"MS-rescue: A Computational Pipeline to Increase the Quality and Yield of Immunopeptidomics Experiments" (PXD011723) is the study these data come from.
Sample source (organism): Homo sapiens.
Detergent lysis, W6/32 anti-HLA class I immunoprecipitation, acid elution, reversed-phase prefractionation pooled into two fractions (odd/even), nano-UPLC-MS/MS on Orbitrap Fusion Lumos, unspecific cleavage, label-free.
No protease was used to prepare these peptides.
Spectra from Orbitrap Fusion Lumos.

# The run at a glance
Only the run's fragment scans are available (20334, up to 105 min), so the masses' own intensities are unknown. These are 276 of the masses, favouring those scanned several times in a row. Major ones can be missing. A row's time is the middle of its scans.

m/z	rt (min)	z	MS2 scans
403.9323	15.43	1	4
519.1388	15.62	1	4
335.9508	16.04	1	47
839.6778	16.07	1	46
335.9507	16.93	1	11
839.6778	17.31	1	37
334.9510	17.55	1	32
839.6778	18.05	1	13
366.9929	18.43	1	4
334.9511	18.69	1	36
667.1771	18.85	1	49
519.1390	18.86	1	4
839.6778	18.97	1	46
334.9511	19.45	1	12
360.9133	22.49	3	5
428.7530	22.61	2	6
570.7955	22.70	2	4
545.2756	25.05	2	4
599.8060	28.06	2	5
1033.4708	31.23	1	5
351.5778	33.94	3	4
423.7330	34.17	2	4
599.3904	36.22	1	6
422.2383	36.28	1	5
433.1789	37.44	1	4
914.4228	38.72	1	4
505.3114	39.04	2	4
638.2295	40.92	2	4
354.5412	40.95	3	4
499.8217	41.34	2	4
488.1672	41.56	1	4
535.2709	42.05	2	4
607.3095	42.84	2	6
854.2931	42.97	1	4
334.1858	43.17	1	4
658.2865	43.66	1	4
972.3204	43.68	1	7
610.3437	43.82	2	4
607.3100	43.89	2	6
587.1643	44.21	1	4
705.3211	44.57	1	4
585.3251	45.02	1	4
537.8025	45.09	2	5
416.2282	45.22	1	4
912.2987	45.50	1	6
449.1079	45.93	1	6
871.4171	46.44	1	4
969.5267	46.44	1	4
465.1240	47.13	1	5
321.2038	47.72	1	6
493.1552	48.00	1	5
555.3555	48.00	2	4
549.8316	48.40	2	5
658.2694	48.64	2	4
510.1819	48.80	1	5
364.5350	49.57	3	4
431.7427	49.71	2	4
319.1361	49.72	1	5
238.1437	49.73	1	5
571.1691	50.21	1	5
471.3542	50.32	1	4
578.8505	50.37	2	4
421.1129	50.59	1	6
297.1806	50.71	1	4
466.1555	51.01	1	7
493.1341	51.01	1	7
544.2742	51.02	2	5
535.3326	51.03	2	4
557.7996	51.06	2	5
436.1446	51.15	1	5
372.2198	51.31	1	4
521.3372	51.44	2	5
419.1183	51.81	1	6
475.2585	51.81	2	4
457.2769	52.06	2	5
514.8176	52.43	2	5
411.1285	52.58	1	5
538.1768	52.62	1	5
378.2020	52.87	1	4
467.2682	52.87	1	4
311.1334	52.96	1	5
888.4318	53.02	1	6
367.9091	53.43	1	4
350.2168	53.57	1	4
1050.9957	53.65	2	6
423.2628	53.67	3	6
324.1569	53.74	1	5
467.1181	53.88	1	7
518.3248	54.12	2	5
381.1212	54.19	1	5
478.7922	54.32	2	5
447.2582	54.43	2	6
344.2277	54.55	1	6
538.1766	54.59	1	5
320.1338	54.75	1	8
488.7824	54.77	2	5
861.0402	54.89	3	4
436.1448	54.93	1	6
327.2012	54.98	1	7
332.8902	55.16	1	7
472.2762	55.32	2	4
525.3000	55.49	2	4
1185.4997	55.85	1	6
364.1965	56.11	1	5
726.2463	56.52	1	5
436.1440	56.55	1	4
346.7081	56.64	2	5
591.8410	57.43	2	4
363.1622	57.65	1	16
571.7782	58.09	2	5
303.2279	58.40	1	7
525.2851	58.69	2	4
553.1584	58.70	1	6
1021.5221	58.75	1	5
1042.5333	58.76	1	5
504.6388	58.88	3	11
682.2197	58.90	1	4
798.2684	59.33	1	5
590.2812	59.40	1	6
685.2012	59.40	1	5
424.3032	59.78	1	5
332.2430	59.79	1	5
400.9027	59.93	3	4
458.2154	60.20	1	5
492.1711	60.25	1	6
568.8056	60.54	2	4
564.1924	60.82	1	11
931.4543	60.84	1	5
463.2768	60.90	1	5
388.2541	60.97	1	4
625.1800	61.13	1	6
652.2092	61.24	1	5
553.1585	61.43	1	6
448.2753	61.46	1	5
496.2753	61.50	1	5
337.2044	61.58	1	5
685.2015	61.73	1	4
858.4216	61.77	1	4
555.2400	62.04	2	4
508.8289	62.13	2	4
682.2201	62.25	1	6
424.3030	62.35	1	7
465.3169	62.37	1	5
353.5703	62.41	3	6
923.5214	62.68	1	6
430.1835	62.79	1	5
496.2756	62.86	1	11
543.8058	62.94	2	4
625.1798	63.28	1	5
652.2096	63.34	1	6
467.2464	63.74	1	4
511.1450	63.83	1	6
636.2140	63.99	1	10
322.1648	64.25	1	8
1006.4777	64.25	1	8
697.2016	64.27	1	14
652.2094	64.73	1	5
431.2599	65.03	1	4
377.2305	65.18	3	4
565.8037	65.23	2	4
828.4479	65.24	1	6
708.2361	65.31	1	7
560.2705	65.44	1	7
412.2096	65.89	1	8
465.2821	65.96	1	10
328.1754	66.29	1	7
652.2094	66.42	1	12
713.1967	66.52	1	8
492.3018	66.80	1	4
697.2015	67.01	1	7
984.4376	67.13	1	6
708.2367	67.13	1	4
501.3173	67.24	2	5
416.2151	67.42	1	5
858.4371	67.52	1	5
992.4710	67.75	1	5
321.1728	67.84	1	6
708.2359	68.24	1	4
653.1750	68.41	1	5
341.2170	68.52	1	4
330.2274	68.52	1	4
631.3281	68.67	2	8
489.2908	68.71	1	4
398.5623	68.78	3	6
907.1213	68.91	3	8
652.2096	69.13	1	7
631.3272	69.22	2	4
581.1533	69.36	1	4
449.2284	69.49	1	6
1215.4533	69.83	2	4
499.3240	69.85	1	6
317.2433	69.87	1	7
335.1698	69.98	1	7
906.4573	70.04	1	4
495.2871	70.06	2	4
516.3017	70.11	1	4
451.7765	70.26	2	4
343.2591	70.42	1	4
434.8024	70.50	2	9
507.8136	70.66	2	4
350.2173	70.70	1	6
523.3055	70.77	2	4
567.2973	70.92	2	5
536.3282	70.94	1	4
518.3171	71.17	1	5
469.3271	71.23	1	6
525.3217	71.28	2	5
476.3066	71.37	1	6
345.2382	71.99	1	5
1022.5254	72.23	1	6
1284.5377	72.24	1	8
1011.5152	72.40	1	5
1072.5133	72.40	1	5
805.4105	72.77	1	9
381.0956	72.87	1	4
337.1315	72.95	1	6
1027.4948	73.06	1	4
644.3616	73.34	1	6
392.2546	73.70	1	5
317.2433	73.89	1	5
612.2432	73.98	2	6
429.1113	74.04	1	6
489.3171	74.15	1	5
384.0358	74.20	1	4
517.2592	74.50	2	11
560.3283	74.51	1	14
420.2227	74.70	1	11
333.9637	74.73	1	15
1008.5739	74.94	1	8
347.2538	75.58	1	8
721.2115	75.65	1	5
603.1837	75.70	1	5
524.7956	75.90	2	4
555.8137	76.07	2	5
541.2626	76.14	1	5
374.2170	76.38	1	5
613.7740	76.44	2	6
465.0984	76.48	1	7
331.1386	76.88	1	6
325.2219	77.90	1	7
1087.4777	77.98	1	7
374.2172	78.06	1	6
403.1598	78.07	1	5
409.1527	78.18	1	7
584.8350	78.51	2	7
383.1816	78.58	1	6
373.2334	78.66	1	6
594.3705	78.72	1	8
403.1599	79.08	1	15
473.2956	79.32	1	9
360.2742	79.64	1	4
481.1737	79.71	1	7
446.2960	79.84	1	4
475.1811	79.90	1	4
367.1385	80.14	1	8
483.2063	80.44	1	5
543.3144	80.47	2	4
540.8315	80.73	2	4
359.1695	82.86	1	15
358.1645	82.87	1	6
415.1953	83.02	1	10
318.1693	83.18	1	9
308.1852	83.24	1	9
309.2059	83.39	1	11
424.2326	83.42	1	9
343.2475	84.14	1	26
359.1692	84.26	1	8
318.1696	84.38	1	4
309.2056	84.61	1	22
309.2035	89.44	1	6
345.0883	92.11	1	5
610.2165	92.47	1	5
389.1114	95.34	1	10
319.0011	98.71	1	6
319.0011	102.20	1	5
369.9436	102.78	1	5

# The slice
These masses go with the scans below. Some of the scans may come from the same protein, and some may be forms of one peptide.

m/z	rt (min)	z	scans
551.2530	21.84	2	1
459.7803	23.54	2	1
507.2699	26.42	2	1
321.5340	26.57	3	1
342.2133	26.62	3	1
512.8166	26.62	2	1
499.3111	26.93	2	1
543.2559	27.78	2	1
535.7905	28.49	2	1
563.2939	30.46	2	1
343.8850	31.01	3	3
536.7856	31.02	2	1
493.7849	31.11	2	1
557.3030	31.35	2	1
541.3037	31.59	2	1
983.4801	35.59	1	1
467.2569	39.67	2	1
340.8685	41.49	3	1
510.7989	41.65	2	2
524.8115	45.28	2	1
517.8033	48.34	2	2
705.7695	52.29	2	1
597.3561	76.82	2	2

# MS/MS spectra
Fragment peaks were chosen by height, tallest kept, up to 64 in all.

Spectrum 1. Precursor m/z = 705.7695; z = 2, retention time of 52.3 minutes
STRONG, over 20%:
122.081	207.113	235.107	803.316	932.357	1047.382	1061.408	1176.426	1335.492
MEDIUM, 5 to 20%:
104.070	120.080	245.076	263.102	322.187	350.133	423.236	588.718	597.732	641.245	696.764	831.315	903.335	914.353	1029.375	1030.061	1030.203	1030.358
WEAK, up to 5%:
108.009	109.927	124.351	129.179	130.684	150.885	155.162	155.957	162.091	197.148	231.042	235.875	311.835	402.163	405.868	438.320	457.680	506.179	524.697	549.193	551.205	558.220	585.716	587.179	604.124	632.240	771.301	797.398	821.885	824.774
Peptide: no peptide assigned

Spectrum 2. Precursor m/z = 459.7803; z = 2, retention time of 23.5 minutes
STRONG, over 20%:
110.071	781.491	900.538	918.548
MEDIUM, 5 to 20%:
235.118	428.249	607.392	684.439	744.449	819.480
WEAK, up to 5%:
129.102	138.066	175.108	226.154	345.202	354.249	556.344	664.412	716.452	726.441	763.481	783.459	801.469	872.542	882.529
Peptide: none found

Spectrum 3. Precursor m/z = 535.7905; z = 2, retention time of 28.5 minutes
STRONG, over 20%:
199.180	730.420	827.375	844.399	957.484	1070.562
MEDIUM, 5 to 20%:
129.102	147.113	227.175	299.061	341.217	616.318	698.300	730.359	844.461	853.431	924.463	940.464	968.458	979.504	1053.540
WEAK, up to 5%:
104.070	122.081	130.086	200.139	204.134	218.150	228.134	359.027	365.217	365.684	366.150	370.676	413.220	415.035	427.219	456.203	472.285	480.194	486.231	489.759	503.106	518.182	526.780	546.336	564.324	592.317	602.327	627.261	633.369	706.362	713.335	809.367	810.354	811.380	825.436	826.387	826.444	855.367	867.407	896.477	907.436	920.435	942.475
Peptide: IINNHNFAK
Estimated confidence: 0.99
Peak labels: 129.102 -> y1-H2O, 130.086 -> y1-NH3, 147.113 -> y1, 199.180 -> a2, 200.139 -> y2-H2O, 218.150 -> y2, 227.175 -> b2, 228.134 -> int(IN), 341.217 -> b3, 365.217 -> y3, 365.684 -> y6++, 366.150 -> int(NNH), 427.219 -> b7++, 480.194 -> int(NNHN), 526.780 -> precursor-H2O++, 564.324 -> a5, 592.317 -> b5, 616.318 -> y5, 706.362 -> b6, 713.335 -> y6-NH3, 730.359 -> y6, 825.436 -> a7, 827.375 -> y7-NH3, 844.399 -> y7, 853.431 -> b7, 907.436 -> b8-NH3, 924.463 -> b8, 940.464 -> y8-NH3, 957.484 -> y8

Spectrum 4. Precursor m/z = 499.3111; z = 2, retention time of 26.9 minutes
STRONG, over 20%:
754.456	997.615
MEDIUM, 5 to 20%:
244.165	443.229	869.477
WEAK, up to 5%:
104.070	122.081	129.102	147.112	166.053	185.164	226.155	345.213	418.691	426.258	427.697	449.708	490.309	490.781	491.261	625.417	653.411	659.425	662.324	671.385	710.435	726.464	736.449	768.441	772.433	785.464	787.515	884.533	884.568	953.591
Peptide: IVNRGITPK
Estimated confidence: 0.95
Peak labels: 129.102 -> y1-H2O, 147.112 -> y1, 185.164 -> a2, 226.155 -> y2-H2O, 244.165 -> y2, 345.213 -> y3, 426.258 -> b8++, 490.309 -> precursor-H2O++, 625.417 -> a6, 653.411 -> b6, 726.464 -> a7, 736.449 -> b7-H2O, 754.456 -> b7, 768.441 -> y7-NH3, 785.464 -> y7, 884.533 -> y8, 997.615 -> precursor

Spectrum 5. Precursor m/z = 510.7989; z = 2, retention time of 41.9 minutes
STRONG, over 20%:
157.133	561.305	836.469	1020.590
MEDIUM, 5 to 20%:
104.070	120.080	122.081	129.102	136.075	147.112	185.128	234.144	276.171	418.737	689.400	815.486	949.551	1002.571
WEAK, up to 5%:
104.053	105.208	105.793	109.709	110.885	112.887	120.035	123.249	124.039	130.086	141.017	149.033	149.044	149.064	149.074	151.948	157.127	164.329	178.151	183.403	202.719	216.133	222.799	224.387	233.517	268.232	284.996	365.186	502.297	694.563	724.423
Peptide: AIFKPVMSK
Estimated confidence: 0.99
Peak labels: 104.053 -> imm. M, 120.080 -> imm. F, 129.102 -> y1-H2O, 130.086 -> y1-NH3, 147.112 -> y1, 157.133 -> a2, 185.128 -> b2, 216.133 -> y2-H2O, 234.144 -> y2, 276.171 -> int(FK), 365.186 -> y3, 418.737 -> y7++, 561.305 -> y5, 689.400 -> y6, 836.469 -> y7, 949.551 -> y8, 1020.590 -> precursor

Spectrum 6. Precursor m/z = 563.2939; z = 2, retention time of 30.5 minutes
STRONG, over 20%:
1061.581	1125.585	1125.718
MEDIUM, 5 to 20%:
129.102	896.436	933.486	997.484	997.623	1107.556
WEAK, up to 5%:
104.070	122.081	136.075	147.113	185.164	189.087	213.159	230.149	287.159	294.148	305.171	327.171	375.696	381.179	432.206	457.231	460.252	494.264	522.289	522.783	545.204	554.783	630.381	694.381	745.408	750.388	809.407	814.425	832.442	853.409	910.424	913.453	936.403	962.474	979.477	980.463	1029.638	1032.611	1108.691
Peptide: KTSDSLLSM[+15.9949]K
Estimated confidence: 0.99
Peak labels: 129.102 -> y1-H2O, 147.113 -> y1, 230.149 -> b2, 294.148 -> y2, 381.179 -> y3, 432.206 -> b4, 494.264 -> y4, 554.783 -> precursor-NH3++, 630.381 -> y6-CH4SO, 694.381 -> y6, 745.408 -> b7, 809.407 -> y7, 814.425 -> b8-H2O, 832.442 -> b8, 896.436 -> y8, 933.486 -> y9-CH4SO, 979.477 -> b9, 980.463 -> y9-NH3, 997.484 -> y9, 1125.585 -> precursor

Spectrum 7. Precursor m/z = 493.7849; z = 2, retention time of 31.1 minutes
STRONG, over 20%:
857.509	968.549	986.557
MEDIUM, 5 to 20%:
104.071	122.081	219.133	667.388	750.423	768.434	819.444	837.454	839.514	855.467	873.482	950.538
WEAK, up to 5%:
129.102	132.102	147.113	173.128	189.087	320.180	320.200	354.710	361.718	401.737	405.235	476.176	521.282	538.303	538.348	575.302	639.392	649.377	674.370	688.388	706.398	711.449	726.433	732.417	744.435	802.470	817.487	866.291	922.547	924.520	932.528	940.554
Peptide: EPRVGKTSL
Estimated confidence: 0.99
Peak labels: 132.102 -> y1, 219.133 -> y2, 320.180 -> y3, 521.282 -> b5-H2O, 538.348 -> int(PRVGK), 639.392 -> a6, 649.377 -> b6-H2O, 667.388 -> b6, 750.423 -> b7-H2O, 768.434 -> b7, 837.454 -> b8-H2O, 839.514 -> y8-H2O, 855.467 -> b8, 986.557 -> precursor

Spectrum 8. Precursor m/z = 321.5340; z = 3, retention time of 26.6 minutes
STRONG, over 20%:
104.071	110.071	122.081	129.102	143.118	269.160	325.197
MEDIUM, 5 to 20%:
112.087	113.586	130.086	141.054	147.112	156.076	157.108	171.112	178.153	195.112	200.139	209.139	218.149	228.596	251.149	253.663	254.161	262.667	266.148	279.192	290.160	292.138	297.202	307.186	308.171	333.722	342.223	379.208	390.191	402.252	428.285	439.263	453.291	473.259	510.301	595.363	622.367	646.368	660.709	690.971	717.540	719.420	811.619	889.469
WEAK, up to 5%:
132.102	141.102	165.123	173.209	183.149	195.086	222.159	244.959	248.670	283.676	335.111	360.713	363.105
Peptide: RPAKAAVHL
Estimated confidence: 0.99
Peak labels: 110.071 -> imm. H, 112.087 -> imm. R-NH3, 132.102 -> y1, 251.149 -> y2-H2O, 253.663 -> b5-H2O++, 254.161 -> b2, 262.667 -> b5++, 269.160 -> y2, 297.202 -> a3, 307.186 -> b3-H2O, 308.171 -> b3-NH3, 325.197 -> b3, 379.208 -> int(AAVH), 439.263 -> y4, 453.291 -> b4, 510.301 -> y5, 595.363 -> b6

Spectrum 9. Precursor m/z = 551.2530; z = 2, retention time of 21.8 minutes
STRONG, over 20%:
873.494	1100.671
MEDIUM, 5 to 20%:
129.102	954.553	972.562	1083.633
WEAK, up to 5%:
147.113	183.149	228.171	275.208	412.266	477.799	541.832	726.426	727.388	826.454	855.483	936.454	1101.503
Peptide: SPRHEVTEM[+15.9949]
Estimated confidence: 0.50
Could also be: anything else, probability 0.50
Peak labels: 936.454 -> b8, 1101.503 -> precursor

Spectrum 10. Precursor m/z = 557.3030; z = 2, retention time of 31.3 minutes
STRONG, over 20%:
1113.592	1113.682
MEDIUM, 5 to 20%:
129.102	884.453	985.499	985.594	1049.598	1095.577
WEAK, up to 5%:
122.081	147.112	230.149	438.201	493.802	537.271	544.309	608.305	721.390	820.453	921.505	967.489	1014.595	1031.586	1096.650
Peptide: KTYLAVGSM[+15.9949]K
Estimated confidence: 0.90
Peak labels: 129.102 -> y1-H2O, 147.112 -> y1, 230.149 -> b2, 438.201 -> y4, 537.271 -> y5, 544.309 -> y6-CH4SO, 608.305 -> y6, 721.390 -> y7, 820.453 -> b8, 884.453 -> y8, 921.505 -> y9-CH4SO, 967.489 -> b9, 985.499 -> y9, 1113.592 -> precursor

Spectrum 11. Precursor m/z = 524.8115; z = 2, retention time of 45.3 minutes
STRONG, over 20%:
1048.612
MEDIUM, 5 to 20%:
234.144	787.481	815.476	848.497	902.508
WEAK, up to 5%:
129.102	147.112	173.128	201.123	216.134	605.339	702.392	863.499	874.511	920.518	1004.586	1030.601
Peptide: SIFRTPISK
Estimated confidence: 0.99
Peak labels: 129.102 -> y1-H2O, 147.112 -> y1, 173.128 -> a2, 201.123 -> b2, 216.134 -> y2-H2O, 234.144 -> y2, 605.339 -> b5, 702.392 -> b6, 787.481 -> a7, 815.476 -> b7, 848.497 -> y7, 874.511 -> a8, 902.508 -> b8, 1048.612 -> precursor

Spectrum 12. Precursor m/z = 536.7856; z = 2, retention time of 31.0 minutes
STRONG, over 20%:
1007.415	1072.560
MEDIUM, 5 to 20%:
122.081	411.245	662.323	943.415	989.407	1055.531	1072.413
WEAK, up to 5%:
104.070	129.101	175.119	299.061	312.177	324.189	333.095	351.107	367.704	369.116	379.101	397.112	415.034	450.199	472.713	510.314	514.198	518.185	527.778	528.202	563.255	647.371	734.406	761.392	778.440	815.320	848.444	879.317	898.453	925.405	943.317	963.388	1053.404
Peptide: [-17.0265]-QINSHVVHR
Estimated confidence: 0.99
Peak labels: 175.119 -> y1, 312.177 -> y2, 324.189 -> y5++, 367.704 -> y6++, 411.245 -> y3, 510.314 -> y4, 527.778 -> precursor-H2O++, 563.255 -> b5, 647.371 -> y5, 662.323 -> b6, 734.406 -> y6, 761.392 -> b7, 848.444 -> y7, 898.453 -> b8, 1072.560 -> precursor

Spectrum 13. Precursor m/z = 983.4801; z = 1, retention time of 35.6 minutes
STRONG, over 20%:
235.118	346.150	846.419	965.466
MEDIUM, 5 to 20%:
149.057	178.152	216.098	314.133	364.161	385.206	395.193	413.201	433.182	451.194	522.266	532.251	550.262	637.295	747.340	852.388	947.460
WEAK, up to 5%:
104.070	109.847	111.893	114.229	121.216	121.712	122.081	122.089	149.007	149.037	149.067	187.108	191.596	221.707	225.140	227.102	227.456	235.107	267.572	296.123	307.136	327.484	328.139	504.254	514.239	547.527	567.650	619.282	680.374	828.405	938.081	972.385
Peptide: HPESVSQSL
Estimated confidence: 0.99
Peak labels: 187.108 -> int(SV), 216.098 -> int(SQ), 227.102 -> int(PE), 235.118 -> b2, 296.123 -> int(PES-H2O), 314.133 -> int(PES), 364.161 -> b3, 413.201 -> int(PESV), 433.182 -> b4-H2O, 451.194 -> b4, 522.266 -> a5, 532.251 -> b5-H2O, 550.262 -> b5, 619.282 -> b6-H2O, 637.295 -> b6, 747.340 -> b7-H2O, 828.405 -> y8-H2O, 846.419 -> y8, 852.388 -> b8, 965.466 -> precursor-H2O

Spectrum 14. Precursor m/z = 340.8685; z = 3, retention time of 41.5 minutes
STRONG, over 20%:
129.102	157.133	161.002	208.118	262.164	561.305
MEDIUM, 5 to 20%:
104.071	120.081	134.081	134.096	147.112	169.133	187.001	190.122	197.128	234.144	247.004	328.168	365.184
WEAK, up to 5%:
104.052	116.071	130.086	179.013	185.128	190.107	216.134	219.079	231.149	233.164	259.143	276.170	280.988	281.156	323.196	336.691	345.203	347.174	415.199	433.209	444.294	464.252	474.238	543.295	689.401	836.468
The same neutral mass as scan 5, in a different charge state and at about the same time. Recurring here: that scan's b2, y1, y2, y3, y5, y6 and y7.
Peptide: AIFKPVMSK
Estimated confidence: 0.99
Peak labels: 104.052 -> imm. M, 120.081 -> imm. F, 129.102 -> y1-H2O, 130.086 -> y1-NH3, 147.112 -> y1, 157.133 -> a2, 185.128 -> b2, 216.134 -> y2-H2O, 234.144 -> y2, 281.156 -> y5++, 328.168 -> int(PVM), 336.691 -> y6-NH3++, 345.203 -> y6++, 347.174 -> y3-H2O, 365.184 -> y3, 415.199 -> int(PVMS), 464.252 -> y4, 543.295 -> y5-H2O, 561.305 -> y5, 689.401 -> y6, 836.468 -> y7

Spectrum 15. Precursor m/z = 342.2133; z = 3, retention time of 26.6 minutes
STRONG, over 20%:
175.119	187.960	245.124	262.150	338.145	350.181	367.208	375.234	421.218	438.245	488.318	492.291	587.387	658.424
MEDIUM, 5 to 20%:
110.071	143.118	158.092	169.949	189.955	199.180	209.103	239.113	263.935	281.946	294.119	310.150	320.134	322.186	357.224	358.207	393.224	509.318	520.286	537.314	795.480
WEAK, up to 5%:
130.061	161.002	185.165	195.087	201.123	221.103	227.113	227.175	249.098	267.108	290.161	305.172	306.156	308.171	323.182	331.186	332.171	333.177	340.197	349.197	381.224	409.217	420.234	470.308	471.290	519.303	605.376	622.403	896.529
Peptide: KTHAVILSR
Estimated confidence: 0.99
Peak labels: 110.071 -> imm. H, 158.092 -> y1-NH3, 175.119 -> y1, 199.180 -> int(IL-CO), 201.123 -> int(LS), 209.103 -> int(HA), 221.103 -> int(TH-H2O), 227.175 -> int(IL), 239.113 -> int(TH), 245.124 -> y2-NH3, 262.150 -> y2, 308.171 -> int(HAV), 310.150 -> int(THA), 349.197 -> b3-H2O, 350.181 -> b3-NH3, 357.224 -> y3-H2O, 358.207 -> y3-NH3, 367.208 -> b3, 375.234 -> y3, 409.217 -> int(THAV), 420.234 -> b4-H2O, 421.218 -> b4-NH3, 438.245 -> b4, 470.308 -> y4-H2O, 471.290 -> y4-NH3, 488.318 -> y4, 509.318 -> a5, 519.303 -> b5-H2O, 520.286 -> b5-NH3, 537.314 -> b5, 587.387 -> y5, 658.424 -> y6, 795.480 -> y7, 896.529 -> y8

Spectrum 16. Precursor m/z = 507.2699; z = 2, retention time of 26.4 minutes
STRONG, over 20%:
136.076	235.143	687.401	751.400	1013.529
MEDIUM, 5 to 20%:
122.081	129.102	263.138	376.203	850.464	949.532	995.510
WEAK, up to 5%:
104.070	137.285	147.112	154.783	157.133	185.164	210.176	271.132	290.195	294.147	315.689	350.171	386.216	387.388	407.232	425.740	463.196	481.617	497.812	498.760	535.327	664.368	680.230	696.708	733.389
Peptide: YVSEKIM[+15.9949]K
Estimated confidence: 0.99
Peak labels: 129.102 -> y1-H2O, 136.076 -> imm. Y, 147.112 -> y1, 235.143 -> a2, 263.138 -> b2, 294.147 -> y2, 350.171 -> b3, 376.203 -> y6++, 407.232 -> y3, 425.740 -> y7++, 498.760 -> precursor-NH3++, 535.327 -> y4, 664.368 -> y5, 687.401 -> y6-CH4SO, 733.389 -> y6-H2O, 751.400 -> y6, 850.464 -> y7, 1013.529 -> precursor

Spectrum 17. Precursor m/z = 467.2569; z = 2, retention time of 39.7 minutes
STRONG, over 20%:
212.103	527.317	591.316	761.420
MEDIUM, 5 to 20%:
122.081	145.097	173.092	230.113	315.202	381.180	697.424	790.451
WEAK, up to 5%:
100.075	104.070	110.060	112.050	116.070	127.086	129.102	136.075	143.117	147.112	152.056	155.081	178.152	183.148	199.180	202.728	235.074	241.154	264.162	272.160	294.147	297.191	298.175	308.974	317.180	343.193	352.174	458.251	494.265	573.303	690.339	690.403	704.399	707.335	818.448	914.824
Peptide: ATGLPISM[+15.9949]K
Estimated confidence: 0.99
Peak labels: 129.102 -> y1-H2O, 145.097 -> a2, 147.112 -> y1, 155.081 -> b2-H2O, 173.092 -> b2, 212.103 -> b3-H2O, 230.113 -> b3, 235.074 -> int(SM[+15.9949]), 272.160 -> int(TGL), 294.147 -> y2, 298.175 -> int(PIS), 315.202 -> a4, 317.180 -> y3-CH4SO, 343.193 -> b4, 381.180 -> y3, 458.251 -> precursor-H2O++, 494.265 -> y4, 527.317 -> y5-CH4SO, 573.303 -> y5-H2O, 591.316 -> y5, 697.424 -> y7-CH4SO, 704.399 -> y6, 761.420 -> y7

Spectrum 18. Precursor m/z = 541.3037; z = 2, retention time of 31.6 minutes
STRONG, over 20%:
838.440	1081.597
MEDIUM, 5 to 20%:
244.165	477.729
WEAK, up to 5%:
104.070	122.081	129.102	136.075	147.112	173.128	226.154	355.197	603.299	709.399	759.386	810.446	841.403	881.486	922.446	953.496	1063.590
Peptide: SLAERPSPPK
Estimated confidence: 0.85
Could also be: anything else, probability 0.15
Peak labels: 129.102 -> y1-H2O, 147.112 -> y1, 173.128 -> a2, 226.154 -> y2-H2O, 244.165 -> y2, 810.446 -> y7, 838.440 -> b8, 881.486 -> y8, 1081.597 -> precursor

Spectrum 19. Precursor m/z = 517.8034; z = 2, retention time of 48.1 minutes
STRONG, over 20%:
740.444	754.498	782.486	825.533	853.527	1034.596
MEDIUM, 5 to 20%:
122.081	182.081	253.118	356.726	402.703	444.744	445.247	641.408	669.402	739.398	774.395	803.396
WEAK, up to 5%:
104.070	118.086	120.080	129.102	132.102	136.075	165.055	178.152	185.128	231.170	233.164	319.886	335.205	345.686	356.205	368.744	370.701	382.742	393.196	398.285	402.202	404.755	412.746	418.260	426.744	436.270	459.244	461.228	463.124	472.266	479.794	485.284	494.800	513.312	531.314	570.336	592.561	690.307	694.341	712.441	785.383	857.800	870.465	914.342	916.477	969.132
Peptide: RLKDGVLAY
Estimated confidence: 0.99
Peak labels: 136.075 -> imm. Y, 182.081 -> y1, 253.118 -> y2, 335.205 -> b6++, 382.742 -> b7-H2O++, 398.285 -> b3, 418.260 -> b8-H2O++, 513.312 -> b4, 570.336 -> b5, 641.408 -> a6, 669.402 -> b6, 782.486 -> b7, 825.533 -> a8, 853.527 -> b8, 1034.596 -> precursor

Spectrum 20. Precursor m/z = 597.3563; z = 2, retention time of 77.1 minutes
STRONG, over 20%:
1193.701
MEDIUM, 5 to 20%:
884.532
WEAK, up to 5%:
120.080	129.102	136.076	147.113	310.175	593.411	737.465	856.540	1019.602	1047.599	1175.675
Peptide: RLPLISGFYK
Estimated confidence: 0.90
Peak labels: 120.080 -> imm. F, 129.102 -> y1-H2O, 136.076 -> imm. Y, 147.113 -> y1, 310.175 -> y2, 593.411 -> b5, 737.465 -> b7, 856.540 -> a8, 884.532 -> b8, 1019.602 -> a9, 1047.599 -> b9, 1193.701 -> precursor

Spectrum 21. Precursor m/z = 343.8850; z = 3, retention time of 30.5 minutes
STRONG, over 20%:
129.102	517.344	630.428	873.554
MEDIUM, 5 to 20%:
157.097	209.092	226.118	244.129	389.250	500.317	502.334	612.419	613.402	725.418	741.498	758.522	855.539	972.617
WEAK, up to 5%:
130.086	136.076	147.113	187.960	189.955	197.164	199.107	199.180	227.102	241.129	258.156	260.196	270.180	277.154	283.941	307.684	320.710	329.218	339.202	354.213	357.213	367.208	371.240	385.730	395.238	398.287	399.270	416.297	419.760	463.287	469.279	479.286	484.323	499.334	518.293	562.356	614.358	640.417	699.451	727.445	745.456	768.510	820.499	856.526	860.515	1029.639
Peptide: GVDKLTRLK
Estimated confidence: 0.99
Peak labels: 129.102 -> a2, 130.086 -> y1-NH3, 147.113 -> y1, 157.097 -> b2, 244.129 -> a3, 258.156 -> int(TR), 260.196 -> y2, 357.213 -> int(DKL), 371.240 -> int(LTR), 385.730 -> b7++, 398.287 -> y3-H2O, 399.270 -> y3-NH3, 416.297 -> y3, 484.323 -> int(LTRL), 499.334 -> y4-H2O, 500.317 -> y4-NH3, 517.344 -> y4, 612.419 -> y5-H2O, 613.402 -> y5-NH3, 630.428 -> y5, 741.498 -> y6-NH3, 758.522 -> y6, 855.539 -> y7-H2O, 856.526 -> y7-NH3, 873.554 -> y7, 972.617 -> y8, 1029.639 -> precursor

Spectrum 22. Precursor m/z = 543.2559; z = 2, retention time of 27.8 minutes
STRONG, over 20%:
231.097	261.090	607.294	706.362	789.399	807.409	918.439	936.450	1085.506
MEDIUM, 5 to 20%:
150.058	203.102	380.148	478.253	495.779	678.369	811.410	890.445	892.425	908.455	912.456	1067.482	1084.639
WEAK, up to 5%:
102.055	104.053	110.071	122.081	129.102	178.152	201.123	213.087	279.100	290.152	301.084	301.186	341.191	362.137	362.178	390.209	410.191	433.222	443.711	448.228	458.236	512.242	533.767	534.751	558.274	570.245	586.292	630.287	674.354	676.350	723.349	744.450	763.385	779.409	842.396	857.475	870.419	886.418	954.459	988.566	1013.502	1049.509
Peptide: SPRHEVTEM
Estimated confidence: 0.99
Peak labels: 102.055 -> imm. E, 104.053 -> imm. M, 110.071 -> imm. H, 150.058 -> y1, 201.123 -> int(VT), 203.102 -> int(TE-CO), 213.087 -> int(TE-H2O), 231.097 -> int(TE), 261.090 -> y2-H2O, 279.100 -> y2, 341.191 -> b3, 362.137 -> y3-H2O, 380.148 -> y3, 478.253 -> b4, 607.294 -> b5, 678.369 -> a6, 706.362 -> b6, 779.409 -> a7, 789.399 -> b7-H2O, 807.409 -> b7, 908.455 -> a8, 918.439 -> b8-H2O, 936.450 -> b8, 1085.506 -> precursor
Probable second peptide in the scan: ATTHEIMGPK/2 at m/z 542.78, with 301.186 -> y3, 674.354 -> y6, 811.410 -> y7, 912.456 -> y8, 1013.502 -> y9

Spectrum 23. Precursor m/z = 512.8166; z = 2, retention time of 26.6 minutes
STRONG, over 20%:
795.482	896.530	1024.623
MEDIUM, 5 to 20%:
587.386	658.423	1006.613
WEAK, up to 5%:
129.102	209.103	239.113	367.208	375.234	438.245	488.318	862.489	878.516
The same neutral mass as scan 15, in a different charge state and at about the same time. Shared peaks include scan 15's b3, b4, y3, y4, y5, y6, y7 and y8.
Peptide: KTHAVILSR
Estimated confidence: 0.99
Peak labels: 209.103 -> int(HA), 239.113 -> int(TH), 367.208 -> b3, 375.234 -> y3, 438.245 -> b4, 488.318 -> y4, 587.386 -> y5, 658.423 -> y6, 795.482 -> y7, 878.516 -> y8-H2O, 896.530 -> y8, 1024.623 -> precursor

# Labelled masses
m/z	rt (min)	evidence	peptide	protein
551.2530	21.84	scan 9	SPRHEVTEM[+15.9949] (uncertain)	TRBV12-3 (or a close relative), if the peptide is right
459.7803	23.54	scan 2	unassigned	-
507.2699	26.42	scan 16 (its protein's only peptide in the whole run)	YVSEKIM[+15.9949]K	NIP7 (rests on one peptide)
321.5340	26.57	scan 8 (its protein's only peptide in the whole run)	RPAKAAVHL	VCL (rests on one peptide)
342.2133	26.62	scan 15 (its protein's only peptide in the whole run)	KTHAVILSR	SCRN2 (rests on one peptide)
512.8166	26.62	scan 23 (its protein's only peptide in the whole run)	KTHAVILSR	SCRN2 (rests on one peptide)
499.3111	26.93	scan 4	IVNRGITPK	PNPLA8
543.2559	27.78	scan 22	SPRHEVTEM	TRBV12-3 (or a close relative)
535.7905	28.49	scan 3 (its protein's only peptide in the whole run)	IINNHNFAK	CASP8 (rests on one peptide)
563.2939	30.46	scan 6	KTSDSLLSM[+15.9949]K	FANCI
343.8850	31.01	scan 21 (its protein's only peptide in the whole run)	GVDKLTRLK	PPP1R7 (rests on one peptide)
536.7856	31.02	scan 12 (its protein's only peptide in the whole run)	[-17.0265]-QINSHVVHR	MFHAS1 (rests on one peptide)
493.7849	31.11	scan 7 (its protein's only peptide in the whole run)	EPRVGKTSL	RHOT1 (rests on one peptide)
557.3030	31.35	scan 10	KTYLAVGSM[+15.9949]K	ITGA4
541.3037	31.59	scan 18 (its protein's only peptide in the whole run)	SLAERPSPPK	CCDC120 (rests on one peptide)
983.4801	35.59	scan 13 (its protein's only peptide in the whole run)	HPESVSQSL	FOXJ3 (rests on one peptide)
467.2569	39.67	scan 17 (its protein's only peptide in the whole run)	ATGLPISM[+15.9949]K	CD40LG (rests on one peptide)
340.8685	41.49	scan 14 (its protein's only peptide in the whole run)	AIFKPVMSK	HDAC1 (rests on one peptide)
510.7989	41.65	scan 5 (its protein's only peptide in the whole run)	AIFKPVMSK	HDAC1 (rests on one peptide)
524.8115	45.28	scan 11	SIFRTPISK	ASPM
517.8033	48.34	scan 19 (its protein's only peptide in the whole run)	RLKDGVLAY	PDCD11 (rests on one peptide)
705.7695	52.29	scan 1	unassigned	-
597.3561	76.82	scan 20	RLPLISGFYK	PRKDC